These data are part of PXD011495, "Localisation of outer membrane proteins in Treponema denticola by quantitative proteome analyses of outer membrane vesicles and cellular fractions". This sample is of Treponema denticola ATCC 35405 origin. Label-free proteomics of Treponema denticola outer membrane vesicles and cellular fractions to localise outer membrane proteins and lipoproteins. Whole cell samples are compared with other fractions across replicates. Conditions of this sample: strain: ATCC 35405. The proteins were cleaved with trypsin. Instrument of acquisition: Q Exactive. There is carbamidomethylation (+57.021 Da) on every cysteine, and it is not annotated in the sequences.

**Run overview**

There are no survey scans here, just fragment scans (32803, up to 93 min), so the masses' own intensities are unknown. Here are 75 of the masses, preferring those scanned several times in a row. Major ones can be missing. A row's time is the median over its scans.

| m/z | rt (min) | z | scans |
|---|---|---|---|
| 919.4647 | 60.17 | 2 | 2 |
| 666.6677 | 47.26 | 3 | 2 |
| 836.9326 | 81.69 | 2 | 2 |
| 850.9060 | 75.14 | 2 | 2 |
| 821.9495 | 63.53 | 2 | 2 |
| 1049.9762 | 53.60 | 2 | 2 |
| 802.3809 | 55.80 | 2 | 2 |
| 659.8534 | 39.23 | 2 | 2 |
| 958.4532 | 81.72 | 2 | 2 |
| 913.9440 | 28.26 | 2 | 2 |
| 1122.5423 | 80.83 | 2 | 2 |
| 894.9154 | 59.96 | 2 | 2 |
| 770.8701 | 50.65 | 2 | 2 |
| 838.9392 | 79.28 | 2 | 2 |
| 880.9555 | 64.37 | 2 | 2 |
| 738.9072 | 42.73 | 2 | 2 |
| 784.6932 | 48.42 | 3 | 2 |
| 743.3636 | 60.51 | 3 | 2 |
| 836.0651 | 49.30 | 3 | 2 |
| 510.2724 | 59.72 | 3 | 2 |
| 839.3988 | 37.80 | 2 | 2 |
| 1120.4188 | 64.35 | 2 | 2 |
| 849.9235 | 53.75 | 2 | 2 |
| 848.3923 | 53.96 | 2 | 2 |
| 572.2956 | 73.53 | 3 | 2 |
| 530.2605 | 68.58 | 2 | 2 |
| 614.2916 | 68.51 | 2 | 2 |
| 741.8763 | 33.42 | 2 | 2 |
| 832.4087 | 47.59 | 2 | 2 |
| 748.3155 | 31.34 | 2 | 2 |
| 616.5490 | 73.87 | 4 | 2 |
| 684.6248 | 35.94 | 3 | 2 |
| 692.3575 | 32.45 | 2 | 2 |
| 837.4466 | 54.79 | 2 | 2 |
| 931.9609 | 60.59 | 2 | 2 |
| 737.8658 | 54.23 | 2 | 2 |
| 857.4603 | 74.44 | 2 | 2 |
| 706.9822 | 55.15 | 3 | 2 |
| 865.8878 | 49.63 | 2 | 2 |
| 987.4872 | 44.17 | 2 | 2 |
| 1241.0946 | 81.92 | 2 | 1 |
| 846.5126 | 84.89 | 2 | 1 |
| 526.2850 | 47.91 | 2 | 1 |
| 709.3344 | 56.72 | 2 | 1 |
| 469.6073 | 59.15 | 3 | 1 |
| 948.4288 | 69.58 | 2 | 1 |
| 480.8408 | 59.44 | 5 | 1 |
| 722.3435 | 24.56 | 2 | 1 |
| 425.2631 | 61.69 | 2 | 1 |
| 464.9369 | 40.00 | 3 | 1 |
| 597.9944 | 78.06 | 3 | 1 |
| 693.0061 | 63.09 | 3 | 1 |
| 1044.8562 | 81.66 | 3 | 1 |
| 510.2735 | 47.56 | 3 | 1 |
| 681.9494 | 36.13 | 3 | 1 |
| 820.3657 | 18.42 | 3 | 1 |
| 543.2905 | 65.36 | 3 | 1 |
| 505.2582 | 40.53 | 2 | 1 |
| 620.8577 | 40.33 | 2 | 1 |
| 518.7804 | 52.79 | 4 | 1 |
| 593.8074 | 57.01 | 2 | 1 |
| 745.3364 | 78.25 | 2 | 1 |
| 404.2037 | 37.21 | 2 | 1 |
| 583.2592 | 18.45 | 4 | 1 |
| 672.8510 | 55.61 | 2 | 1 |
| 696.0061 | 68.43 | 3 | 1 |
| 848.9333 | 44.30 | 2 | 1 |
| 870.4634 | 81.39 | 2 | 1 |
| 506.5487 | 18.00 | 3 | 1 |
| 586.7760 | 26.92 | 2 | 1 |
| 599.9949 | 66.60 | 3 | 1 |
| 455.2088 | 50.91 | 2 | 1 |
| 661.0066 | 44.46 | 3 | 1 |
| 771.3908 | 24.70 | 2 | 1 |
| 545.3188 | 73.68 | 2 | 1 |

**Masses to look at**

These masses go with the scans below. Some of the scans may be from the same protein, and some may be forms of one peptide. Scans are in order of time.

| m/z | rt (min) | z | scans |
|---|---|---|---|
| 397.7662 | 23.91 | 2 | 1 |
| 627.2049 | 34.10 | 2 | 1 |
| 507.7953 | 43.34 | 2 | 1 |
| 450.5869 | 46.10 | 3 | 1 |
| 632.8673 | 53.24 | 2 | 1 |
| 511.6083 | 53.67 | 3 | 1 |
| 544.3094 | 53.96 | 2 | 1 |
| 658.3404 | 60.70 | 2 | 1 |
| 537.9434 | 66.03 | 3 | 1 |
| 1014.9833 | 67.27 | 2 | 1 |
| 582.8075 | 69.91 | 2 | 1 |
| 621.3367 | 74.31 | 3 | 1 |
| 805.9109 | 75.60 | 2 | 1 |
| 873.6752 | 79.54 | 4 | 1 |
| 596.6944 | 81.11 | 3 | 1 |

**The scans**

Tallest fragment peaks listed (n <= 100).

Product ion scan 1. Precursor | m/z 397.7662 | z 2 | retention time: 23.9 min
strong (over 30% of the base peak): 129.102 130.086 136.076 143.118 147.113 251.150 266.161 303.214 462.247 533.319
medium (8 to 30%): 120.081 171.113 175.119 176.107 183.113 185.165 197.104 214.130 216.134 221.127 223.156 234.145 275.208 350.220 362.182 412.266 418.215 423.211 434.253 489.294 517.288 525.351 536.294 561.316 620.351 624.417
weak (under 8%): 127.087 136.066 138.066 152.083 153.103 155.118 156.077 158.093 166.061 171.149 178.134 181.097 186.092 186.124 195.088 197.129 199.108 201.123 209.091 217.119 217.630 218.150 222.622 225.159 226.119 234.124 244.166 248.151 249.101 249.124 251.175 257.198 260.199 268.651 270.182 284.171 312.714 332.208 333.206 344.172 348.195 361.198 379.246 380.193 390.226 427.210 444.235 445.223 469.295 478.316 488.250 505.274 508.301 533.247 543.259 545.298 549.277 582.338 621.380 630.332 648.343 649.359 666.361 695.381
Annotation:
mz,ion
147.113,y1
275.208,y2
412.266,y3
525.351,y4
624.417,y5
312.714,y5^2
171.113,b2
270.182,b3
129.102,y1-H2O
130.086,y1-NH3
257.198,y2-H2O
153.103,b2-H2O
143.118,a2
350.220,internal-VLH
379.246,internal-LHK
478.316,internal-VLHK
Proposed peptide: GLVLHKK (0.60)

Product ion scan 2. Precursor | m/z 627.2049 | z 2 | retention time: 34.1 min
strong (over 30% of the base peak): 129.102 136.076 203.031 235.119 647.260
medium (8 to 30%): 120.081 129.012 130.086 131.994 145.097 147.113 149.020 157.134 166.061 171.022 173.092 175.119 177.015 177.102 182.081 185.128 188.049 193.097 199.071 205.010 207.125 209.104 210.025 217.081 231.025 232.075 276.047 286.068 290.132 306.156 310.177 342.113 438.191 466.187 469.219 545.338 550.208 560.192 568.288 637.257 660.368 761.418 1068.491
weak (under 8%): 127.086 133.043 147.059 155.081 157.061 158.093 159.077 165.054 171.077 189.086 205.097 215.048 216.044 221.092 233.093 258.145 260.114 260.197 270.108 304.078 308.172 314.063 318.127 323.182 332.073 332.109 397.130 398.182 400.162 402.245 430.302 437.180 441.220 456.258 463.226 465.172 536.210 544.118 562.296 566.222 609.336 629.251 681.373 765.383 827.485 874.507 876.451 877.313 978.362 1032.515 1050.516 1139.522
Annotation: none
Proposed peptide: not identified

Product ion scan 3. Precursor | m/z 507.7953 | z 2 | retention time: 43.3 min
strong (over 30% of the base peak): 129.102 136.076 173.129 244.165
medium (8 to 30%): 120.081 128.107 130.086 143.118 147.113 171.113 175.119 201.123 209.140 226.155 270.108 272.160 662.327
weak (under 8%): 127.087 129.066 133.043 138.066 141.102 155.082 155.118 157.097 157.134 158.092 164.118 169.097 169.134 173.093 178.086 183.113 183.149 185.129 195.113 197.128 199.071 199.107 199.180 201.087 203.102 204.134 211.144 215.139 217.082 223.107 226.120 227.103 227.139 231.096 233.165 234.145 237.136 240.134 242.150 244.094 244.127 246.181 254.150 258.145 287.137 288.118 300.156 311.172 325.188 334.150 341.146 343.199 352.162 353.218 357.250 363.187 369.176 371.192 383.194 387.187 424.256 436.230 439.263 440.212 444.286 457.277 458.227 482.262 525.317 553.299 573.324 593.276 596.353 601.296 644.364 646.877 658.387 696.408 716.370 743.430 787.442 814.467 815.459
Annotation:
mz,ion
147.113,y1
244.165,y2
357.250,y3
444.286,y4
573.324,y5
644.364,y6
743.430,y7
814.467,y8
201.123,b2
272.160,b3
129.102,y1-H2O
130.086,y1-NH3
226.155,y2-H2O
227.139,y2-NH3
183.113,b2-H2O
254.150,b3-H2O
353.218,b4-H2O
424.256,b5-H2O
553.299,b6-H2O
173.129,a2
242.150,internal-AVA
270.108,internal-AES-H2O
288.118,internal-AES
300.156,internal-VAE
371.192,internal-AVAE
387.187,internal-VAES
Proposed peptide: TVAVAESIPK (0.99)

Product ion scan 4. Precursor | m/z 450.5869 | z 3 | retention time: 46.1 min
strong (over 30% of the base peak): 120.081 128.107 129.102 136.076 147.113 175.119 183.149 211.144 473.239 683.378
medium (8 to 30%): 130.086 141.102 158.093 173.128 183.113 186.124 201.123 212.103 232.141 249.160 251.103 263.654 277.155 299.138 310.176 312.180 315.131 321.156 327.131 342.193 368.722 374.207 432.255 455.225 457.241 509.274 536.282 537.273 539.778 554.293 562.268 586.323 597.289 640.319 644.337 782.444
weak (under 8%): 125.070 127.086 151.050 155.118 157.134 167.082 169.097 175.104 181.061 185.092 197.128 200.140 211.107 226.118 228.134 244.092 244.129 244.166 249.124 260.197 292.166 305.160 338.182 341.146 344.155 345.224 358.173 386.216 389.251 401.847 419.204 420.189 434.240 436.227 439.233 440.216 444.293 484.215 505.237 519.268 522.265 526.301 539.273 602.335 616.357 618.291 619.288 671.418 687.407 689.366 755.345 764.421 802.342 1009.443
Annotation:
mz,ion
147.113,y1
310.176,y2
473.239,y3
586.323,y4
683.378,y5
342.193,y5^2
782.444,y6
211.144,b2
440.216,b4
129.102,y1-H2O
130.086,y1-NH3
292.166,y2-H2O
374.207,b7-NH3^2
183.149,a2
327.131,internal-PND
358.173,internal-NDK
455.225,internal-PNDK
457.241,internal-NDKV
537.273,internal-PIYY
554.293,internal-PNDKV
136.076,Y immonium
Proposed peptide: IPNDKVPIYYK (0.99)

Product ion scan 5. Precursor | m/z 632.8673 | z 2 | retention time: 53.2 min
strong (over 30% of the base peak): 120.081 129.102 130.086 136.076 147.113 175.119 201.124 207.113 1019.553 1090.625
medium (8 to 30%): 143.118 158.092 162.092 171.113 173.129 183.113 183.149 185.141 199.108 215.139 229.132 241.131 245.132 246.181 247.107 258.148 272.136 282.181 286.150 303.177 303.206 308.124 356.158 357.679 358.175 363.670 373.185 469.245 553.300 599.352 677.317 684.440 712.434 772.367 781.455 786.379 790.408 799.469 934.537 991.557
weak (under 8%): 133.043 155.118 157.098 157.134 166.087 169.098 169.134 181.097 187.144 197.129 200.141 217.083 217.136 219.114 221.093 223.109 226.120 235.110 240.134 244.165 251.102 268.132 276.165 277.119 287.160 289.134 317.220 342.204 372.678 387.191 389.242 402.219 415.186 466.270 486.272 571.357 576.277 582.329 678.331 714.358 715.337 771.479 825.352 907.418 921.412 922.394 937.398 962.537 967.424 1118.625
Annotation:
mz,ion
147.113,y1
246.181,y2
303.206,y3
466.270,y4
553.300,y5
373.185,b3
486.272,b4
599.352,b5
712.434,b6
799.469,b7
962.537,b8
1019.553,b9
1118.625,b10
129.102,y1-H2O
130.086,y1-NH3
241.131,b2-NH3
356.158,b3-NH3
469.245,b4-NH3
582.329,b5-NH3
781.455,b7-H2O
571.357,a5
684.440,a6
771.479,a7
934.537,a8
991.557,a9
1090.625,a10
308.124,internal-SYG
342.204,internal-DLL
136.076,Y immonium
Proposed peptide: TRDLLISYGVK (0.99)

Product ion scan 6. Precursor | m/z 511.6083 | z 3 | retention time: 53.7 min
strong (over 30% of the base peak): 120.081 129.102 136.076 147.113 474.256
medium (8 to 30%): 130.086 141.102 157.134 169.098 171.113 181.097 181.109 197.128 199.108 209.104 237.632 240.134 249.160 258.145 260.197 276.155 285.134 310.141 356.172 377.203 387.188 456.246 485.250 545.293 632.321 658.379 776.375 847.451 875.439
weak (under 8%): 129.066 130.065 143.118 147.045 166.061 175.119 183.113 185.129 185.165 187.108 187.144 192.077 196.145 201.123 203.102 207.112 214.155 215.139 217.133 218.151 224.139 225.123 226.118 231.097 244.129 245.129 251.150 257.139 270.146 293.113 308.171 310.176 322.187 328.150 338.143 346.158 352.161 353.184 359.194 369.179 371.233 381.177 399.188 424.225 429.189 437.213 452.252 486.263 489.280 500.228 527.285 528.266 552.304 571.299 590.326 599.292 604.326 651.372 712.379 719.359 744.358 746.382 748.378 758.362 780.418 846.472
Annotation:
mz,ion
147.113,y1
276.155,y2
377.203,y3
474.256,y4
237.632,y4^2
545.293,y5
658.379,y6
485.250,b4
632.321,b5
776.375,b7
875.439,b8
129.102,y1-H2O
130.086,y1-NH3
258.145,y2-H2O
359.194,y3-H2O
456.246,y4-H2O
527.285,y5-H2O
528.266,y5-NH3
758.362,b7-H2O
249.160,a2
604.326,a5
748.378,a7
847.451,a8
141.102,internal-AP-CO
157.134,internal-IA-CO
169.098,internal-AP
171.113,internal-PT-CO
181.097,internal-PT-H2O
181.109,internal-AH-CO
185.129,internal-IA
199.108,internal-PT
203.102,internal-TE-CO
209.104,internal-AH
226.118,internal-SGV-H2O
231.097,internal-TE
244.129,internal-SGV
257.139,internal-HF-CO
270.146,internal-APT
285.134,internal-HF
310.141,internal-PTE-H2O
322.187,internal-IAH
328.150,internal-PTE
356.172,internal-AHF
399.188,internal-APTE
429.189,internal-HFSG
120.081,F immonium
136.076,Y immonium
Proposed peptide: YIAHFSGVIAPTEK (0.99)

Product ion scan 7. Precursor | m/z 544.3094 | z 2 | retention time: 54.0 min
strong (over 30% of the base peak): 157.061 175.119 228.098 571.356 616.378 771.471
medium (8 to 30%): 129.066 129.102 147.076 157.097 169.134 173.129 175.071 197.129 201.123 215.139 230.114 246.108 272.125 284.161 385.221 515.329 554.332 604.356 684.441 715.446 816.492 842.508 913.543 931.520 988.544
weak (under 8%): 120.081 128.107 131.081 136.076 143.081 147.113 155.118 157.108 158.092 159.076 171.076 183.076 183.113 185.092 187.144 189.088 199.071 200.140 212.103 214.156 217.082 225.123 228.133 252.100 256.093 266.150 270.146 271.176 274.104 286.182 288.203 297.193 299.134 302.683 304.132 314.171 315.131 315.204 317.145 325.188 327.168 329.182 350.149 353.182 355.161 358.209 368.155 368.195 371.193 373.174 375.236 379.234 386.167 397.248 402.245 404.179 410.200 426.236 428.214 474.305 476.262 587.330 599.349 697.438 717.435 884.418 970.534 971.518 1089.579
Annotation:
mz,ion
175.119,y1
288.203,y2
375.236,y3
474.305,y4
571.356,y5
286.182,y5^2
684.441,y6
771.471,y7
842.508,y8
913.543,y9
175.071,b2
246.108,b3
317.145,b4
404.179,b5
157.108,y1-H2O
158.092,y1-NH3
271.176,y2-NH3
358.209,y3-NH3
554.332,y5-NH3
157.061,b2-H2O
228.098,b3-H2O
299.134,b4-H2O
386.167,b5-H2O
147.076,a2
131.081,internal-SA-CO
143.081,internal-AA
159.076,internal-SA
169.134,internal-PV-CO
173.129,internal-SL-CO
183.113,internal-SL-H2O
197.129,internal-PV
201.123,internal-SL
212.103,internal-SAA-H2O
230.114,internal-SAA
266.150,internal-PVS-H2O
284.161,internal-PVS
397.248,internal-SLPV
Proposed peptide: SSAASLPVSLR (0.99)

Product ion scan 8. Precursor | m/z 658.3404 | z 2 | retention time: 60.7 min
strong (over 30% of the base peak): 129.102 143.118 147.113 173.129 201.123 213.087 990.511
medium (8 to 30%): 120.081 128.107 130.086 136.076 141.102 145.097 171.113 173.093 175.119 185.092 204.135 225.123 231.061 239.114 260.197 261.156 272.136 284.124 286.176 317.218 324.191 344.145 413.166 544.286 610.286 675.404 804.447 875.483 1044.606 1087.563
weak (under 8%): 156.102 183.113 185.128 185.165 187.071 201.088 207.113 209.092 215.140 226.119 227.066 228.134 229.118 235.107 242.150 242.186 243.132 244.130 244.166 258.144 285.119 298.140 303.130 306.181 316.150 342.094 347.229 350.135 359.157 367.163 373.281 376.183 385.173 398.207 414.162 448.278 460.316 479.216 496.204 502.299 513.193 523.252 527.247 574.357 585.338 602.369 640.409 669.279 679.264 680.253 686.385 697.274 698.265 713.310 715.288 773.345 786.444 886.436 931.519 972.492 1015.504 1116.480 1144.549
Annotation:
mz,ion
147.113,y1
260.197,y2
373.281,y3
460.316,y4
574.357,y5
675.404,y6
804.447,y7
875.483,y8
990.511,y9
1087.563,y10
544.286,y10^2
229.118,b2
129.102,y1-H2O
130.086,y1-NH3
242.186,y2-H2O
786.444,y7-H2O
972.492,y9-H2O
201.123,a2
284.124,internal-PDA
285.119,internal-TNS-H2O
303.130,internal-TNS
413.166,internal-PDAE
Proposed peptide: DIPDAETNSLLK (0.99)
Probably mixed in: SIDDLYSFDNK (2+, m/z 658.80): y2 261.156, b3 316.150, y3 376.183, y4 523.252, y5 610.286, y6 773.345, y7 886.436, y9 1116.480

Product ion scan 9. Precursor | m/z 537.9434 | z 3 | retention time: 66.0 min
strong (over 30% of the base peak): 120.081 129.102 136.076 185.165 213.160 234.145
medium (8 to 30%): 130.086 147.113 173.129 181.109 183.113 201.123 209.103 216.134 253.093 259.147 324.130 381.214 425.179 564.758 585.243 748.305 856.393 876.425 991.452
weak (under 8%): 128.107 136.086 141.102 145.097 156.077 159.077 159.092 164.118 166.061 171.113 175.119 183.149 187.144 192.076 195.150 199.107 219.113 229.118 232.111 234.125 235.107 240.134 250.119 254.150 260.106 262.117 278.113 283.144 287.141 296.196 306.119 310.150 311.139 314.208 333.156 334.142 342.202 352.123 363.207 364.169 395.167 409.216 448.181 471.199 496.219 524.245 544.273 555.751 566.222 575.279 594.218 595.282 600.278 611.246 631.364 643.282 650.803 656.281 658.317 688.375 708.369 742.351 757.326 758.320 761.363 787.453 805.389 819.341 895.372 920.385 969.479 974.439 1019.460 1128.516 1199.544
Annotation:
mz,ion
147.113,y1
234.145,y2
381.214,y3
544.273,y4
658.317,y5
805.389,y6
876.425,y7
991.452,y8
1128.516,y9
564.758,y9^2
1199.544,y10
600.278,y10^2
650.803,y11^2
213.160,b2
129.102,y1-H2O
130.086,y1-NH3
216.134,y2-H2O
363.207,y3-H2O
555.751,y9-H2O^2
195.150,b2-H2O
185.165,a2
173.129,internal-VT-CO
181.109,internal-AH-CO
183.113,internal-VT-H2O
201.123,internal-VT
209.103,internal-AH
219.113,internal-AF
234.125,internal-FN-CO
235.107,internal-FS
250.119,internal-NY-CO
253.093,internal-HD
262.117,internal-FN
278.113,internal-NY
283.144,internal-YF-CO
296.196,internal-LVT-H2O
310.150,internal-TAH
311.139,internal-YF
314.208,internal-LVT
324.130,internal-AHD
333.156,internal-AFN
334.142,internal-DAF
395.167,internal-AHDA
409.216,internal-VTAH
425.179,internal-FNY
448.181,internal-DAFN
471.199,internal-HDAF
496.219,internal-AFNY
120.081,F immonium
136.076,Y immonium
Proposed peptide: VLVTAHDAFNYFSK (0.99)

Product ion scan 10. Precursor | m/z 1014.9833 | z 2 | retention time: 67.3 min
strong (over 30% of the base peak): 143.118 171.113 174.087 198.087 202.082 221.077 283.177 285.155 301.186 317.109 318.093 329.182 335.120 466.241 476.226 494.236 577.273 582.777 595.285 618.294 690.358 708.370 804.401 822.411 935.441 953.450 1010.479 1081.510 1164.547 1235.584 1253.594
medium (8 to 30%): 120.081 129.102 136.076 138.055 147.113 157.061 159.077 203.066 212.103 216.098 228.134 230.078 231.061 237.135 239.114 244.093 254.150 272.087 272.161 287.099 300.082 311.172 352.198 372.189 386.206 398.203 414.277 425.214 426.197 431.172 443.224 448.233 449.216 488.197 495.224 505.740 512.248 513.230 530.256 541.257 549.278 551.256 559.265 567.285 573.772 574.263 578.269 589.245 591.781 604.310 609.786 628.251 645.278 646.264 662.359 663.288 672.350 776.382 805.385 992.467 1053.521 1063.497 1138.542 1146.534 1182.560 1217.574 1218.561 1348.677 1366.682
Annotation: none
Proposed peptide: unidentified

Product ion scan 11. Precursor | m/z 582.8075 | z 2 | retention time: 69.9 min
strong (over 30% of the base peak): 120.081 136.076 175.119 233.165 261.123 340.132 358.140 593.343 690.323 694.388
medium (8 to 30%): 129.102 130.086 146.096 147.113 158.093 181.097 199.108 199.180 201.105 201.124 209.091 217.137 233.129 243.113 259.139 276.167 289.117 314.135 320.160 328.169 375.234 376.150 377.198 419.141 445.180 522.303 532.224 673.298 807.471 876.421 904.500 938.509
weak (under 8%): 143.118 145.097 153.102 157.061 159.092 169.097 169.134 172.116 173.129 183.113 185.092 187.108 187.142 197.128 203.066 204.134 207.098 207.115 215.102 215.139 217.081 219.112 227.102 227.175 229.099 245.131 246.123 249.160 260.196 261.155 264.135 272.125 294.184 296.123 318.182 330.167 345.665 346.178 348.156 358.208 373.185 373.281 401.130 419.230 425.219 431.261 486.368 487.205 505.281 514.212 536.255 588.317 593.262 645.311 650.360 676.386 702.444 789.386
Annotation:
mz,ion
175.119,y1
276.167,y2
375.234,y3
522.303,y4
593.343,y5
694.388,y6
807.471,y7
938.509,y8
227.102,b2
358.140,b3
158.093,y1-NH3
259.139,y2-NH3
358.208,y3-NH3
505.281,y4-NH3
209.091,b2-H2O
340.132,b3-H2O
199.108,a2
173.129,internal-VT-CO
183.113,internal-VT-H2O
187.142,internal-LT-CO
197.128,internal-LT-H2O
201.105,internal-PM-CO
201.124,internal-VT
215.139,internal-LT
217.137,internal-ML-CO
219.112,internal-AF
229.099,internal-PM
245.131,internal-ML
318.182,internal-AFV
320.160,internal-TAF
328.169,internal-MLT-H2O
346.178,internal-MLT
419.230,internal-TAFV
120.081,F immonium
Proposed peptide: EPMLTAFVTR (0.99)

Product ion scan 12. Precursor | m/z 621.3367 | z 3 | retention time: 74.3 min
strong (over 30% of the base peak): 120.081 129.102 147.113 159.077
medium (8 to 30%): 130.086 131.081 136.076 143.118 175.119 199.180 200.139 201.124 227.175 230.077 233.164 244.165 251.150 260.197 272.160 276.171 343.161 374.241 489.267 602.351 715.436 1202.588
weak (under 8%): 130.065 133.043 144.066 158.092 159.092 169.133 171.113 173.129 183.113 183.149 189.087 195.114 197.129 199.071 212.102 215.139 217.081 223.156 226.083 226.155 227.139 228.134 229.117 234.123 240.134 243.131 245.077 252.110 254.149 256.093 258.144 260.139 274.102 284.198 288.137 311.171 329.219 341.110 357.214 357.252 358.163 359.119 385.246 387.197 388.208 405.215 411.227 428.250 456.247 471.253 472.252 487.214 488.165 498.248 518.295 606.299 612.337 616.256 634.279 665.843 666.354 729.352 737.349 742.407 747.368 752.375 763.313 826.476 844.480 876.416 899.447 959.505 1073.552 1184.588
Annotation:
mz,ion
147.113,y1
260.197,y2
374.241,y3
489.267,y4
602.351,y5
715.436,y6
844.480,y7
959.505,y8
1073.552,y9
1202.588,y10
665.843,y11^2
159.077,b2
272.160,b3
385.246,b4
129.102,y1-H2O
130.086,y1-NH3
357.214,y3-NH3
471.253,y4-H2O
826.476,y7-H2O
1184.588,y10-H2O
254.149,b3-H2O
131.081,a2
244.165,a3
357.252,a4
284.198,internal-GLL
341.110,internal-END-H2O
343.161,internal-LDN
358.163,internal-DEL
359.119,internal-END
405.215,internal-FKE
456.247,internal-LLDN
487.214,internal-KEND
488.165,internal-ENDE
518.295,internal-LFKE
120.081,F immonium
Proposed peptide: TGLLFKENDELLDNIK (0.99)

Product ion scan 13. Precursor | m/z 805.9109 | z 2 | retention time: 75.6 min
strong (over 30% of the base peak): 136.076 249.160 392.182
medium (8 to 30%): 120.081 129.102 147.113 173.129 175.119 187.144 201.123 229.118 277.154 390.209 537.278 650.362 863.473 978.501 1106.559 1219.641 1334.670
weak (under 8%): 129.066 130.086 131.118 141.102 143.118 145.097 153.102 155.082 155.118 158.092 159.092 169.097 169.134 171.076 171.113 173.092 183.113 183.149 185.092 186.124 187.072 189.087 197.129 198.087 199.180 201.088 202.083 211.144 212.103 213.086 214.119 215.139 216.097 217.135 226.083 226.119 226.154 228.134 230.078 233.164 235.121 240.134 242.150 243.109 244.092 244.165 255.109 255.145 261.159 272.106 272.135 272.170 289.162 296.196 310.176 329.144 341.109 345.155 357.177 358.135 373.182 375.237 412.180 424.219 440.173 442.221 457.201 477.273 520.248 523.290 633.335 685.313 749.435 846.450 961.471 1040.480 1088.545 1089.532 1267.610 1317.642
Annotation:
mz,ion
175.119,y1
289.162,y2
390.209,y3
537.278,y4
650.362,y5
749.435,y6
863.473,y7
978.501,y8
1106.559,y9
1219.641,y10
1334.670,y11
277.154,b2
392.182,b3
961.471,b8
158.092,y1-NH3
272.135,y2-NH3
373.182,y3-NH3
520.248,y4-NH3
846.450,y7-NH3
1088.545,y9-H2O
1089.532,y9-NH3
1317.642,y11-NH3
249.160,a2
186.124,internal-NV-CO
198.087,internal-TN-H2O
201.123,internal-LD-CO
202.083,internal-DN-CO
214.119,internal-NV
216.097,internal-TN
229.118,internal-LD
230.078,internal-DN
233.164,internal-IF-CO
242.150,internal-LQ
244.092,internal-QD
261.159,internal-IF
329.144,internal-DNV
357.177,internal-DLQ
358.135,internal-QDN
457.201,internal-QDNV
120.081,F immonium
136.076,Y immonium
Proposed peptide: YLDLQDNVIFTNR (0.99)

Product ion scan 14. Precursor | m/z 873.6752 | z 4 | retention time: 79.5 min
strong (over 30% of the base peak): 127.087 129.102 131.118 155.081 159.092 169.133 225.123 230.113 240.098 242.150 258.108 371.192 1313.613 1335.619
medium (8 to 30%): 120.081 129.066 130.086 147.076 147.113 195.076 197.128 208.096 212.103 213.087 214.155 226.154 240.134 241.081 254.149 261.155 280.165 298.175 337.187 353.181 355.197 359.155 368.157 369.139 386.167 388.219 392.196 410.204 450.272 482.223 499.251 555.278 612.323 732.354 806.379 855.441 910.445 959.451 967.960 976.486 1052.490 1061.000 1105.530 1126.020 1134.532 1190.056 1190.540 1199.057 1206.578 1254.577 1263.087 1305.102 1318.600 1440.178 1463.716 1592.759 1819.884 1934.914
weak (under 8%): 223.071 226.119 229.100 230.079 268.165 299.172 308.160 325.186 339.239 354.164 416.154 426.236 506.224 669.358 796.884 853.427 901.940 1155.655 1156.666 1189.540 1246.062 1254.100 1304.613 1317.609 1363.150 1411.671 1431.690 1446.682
Annotation: none
Proposed peptide: not identified

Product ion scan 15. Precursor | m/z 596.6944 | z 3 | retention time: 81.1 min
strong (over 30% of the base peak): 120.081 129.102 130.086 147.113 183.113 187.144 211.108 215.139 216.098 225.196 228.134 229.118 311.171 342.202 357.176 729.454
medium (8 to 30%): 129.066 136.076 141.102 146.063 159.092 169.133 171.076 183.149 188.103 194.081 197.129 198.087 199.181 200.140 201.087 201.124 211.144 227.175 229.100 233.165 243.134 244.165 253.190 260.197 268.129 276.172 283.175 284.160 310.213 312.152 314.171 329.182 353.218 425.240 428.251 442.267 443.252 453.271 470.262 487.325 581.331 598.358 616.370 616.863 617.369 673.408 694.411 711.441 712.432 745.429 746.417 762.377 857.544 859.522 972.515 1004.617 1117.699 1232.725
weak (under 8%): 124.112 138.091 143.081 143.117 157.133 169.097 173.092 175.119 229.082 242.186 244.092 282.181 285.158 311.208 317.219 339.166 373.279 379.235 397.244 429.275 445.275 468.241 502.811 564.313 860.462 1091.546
Annotation:
mz,ion
147.113,y1
260.197,y2
373.279,y3
187.144,y3^2
487.325,y4
244.165,y4^2
616.370,y5
729.454,y6
857.544,y7
429.275,y7^2
1004.617,y8
502.811,y8^2
1117.699,y9
1232.725,y10
616.863,y10^2
673.408,y11^2
228.134,b2
329.182,b3
442.267,b4
129.102,y1-H2O
130.086,y1-NH3
242.186,y2-H2O
598.358,y5-H2O
711.441,y6-H2O
712.432,y6-NH3
211.108,b2-NH3
311.171,b3-H2O
312.152,b3-NH3
425.240,b4-NH3
200.140,a2
188.103,internal-NT-CO
197.129,internal-TL-H2O
198.087,internal-NT-H2O
199.181,internal-LI-CO
201.124,internal-ID-CO
215.139,internal-TL
216.098,internal-NT
227.175,internal-LI
229.118,internal-ID
243.134,internal-LE
244.092,internal-EN
276.172,internal-FK
339.166,internal-LEN-H2O
342.202,internal-LID
357.176,internal-LEN
443.252,internal-TLID
470.262,internal-LENL
120.081,F immonium
617.369,y10^2 13C
Proposed peptide: LNTLIDLFKLENLLK selected as M+1 (0.99)

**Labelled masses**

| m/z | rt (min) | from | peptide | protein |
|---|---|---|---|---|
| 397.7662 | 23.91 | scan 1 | GLVLHKK (uncertain) | Glycosyl transferase, group 1 family protein (Q73L31), if the peptide is right |
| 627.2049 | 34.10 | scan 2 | unassigned | - |
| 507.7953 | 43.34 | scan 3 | TVAVAESIPK | troA |
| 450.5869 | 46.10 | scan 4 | IPNDKVPIYYK | Glycosyl transferase, group 1 family protein (Q73L31) |
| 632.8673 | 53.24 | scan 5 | TRDLLISYGVK | Glycosyl transferase, group 1 family protein (Q73L31) |
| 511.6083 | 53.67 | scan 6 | YIAHFSGVIAPTEK | Glycosyl transferase, group 1 family protein (Q73L31) |
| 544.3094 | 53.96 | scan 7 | SSAASLPVSLR | Sodium/dicarboxylate symporter family protein (Q73K84) |
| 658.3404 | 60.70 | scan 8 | DIPDAETNSLLK | Glycosyl transferase, group 1 family protein (Q73L31) |
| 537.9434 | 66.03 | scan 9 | VLVTAHDAFNYFSK | troA |
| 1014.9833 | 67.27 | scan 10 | unassigned | - |
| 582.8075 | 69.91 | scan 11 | EPMLTAFVTR | Sodium/dicarboxylate symporter family protein (Q73K84) |
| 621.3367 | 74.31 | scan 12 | TGLLFKENDELLDNIK | Glycosyl transferase, group 1 family protein (Q73L31) |
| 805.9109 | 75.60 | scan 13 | YLDLQDNVIFTNR | Glycosyl transferase, group 1 family protein (Q73L31) |
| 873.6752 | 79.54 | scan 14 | unassigned | - |
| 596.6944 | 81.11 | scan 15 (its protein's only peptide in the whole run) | LNTLIDLFKLENLLK selected as M+1 | ABC transporter, ATP-binding protein (Q73JC4) (rests on one peptide) |

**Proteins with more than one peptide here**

- Scans 3 and 9: 2 peptides of Zinc ABC transporter, periplasmic zinc-binding protein (troA, Q73NC9). These scans cover residues 114-123 and 198-211 of its 312 residues.
- Scans 4, 5, 6, 8, 12 and 13: 6 peptides of Glycosyl transferase, group 1 family protein (TDE_2034, Q73L31). These scans cover residues 147-171, 189-200, 260-283 and 328-343 of its 385 residues. Scan 1 may belong here too.
- Scans 7 and 11: 2 peptides of Sodium/dicarboxylate symporter family protein (TDE_2336, Q73K84). These scans cover residues 268-288 of its 423 residues.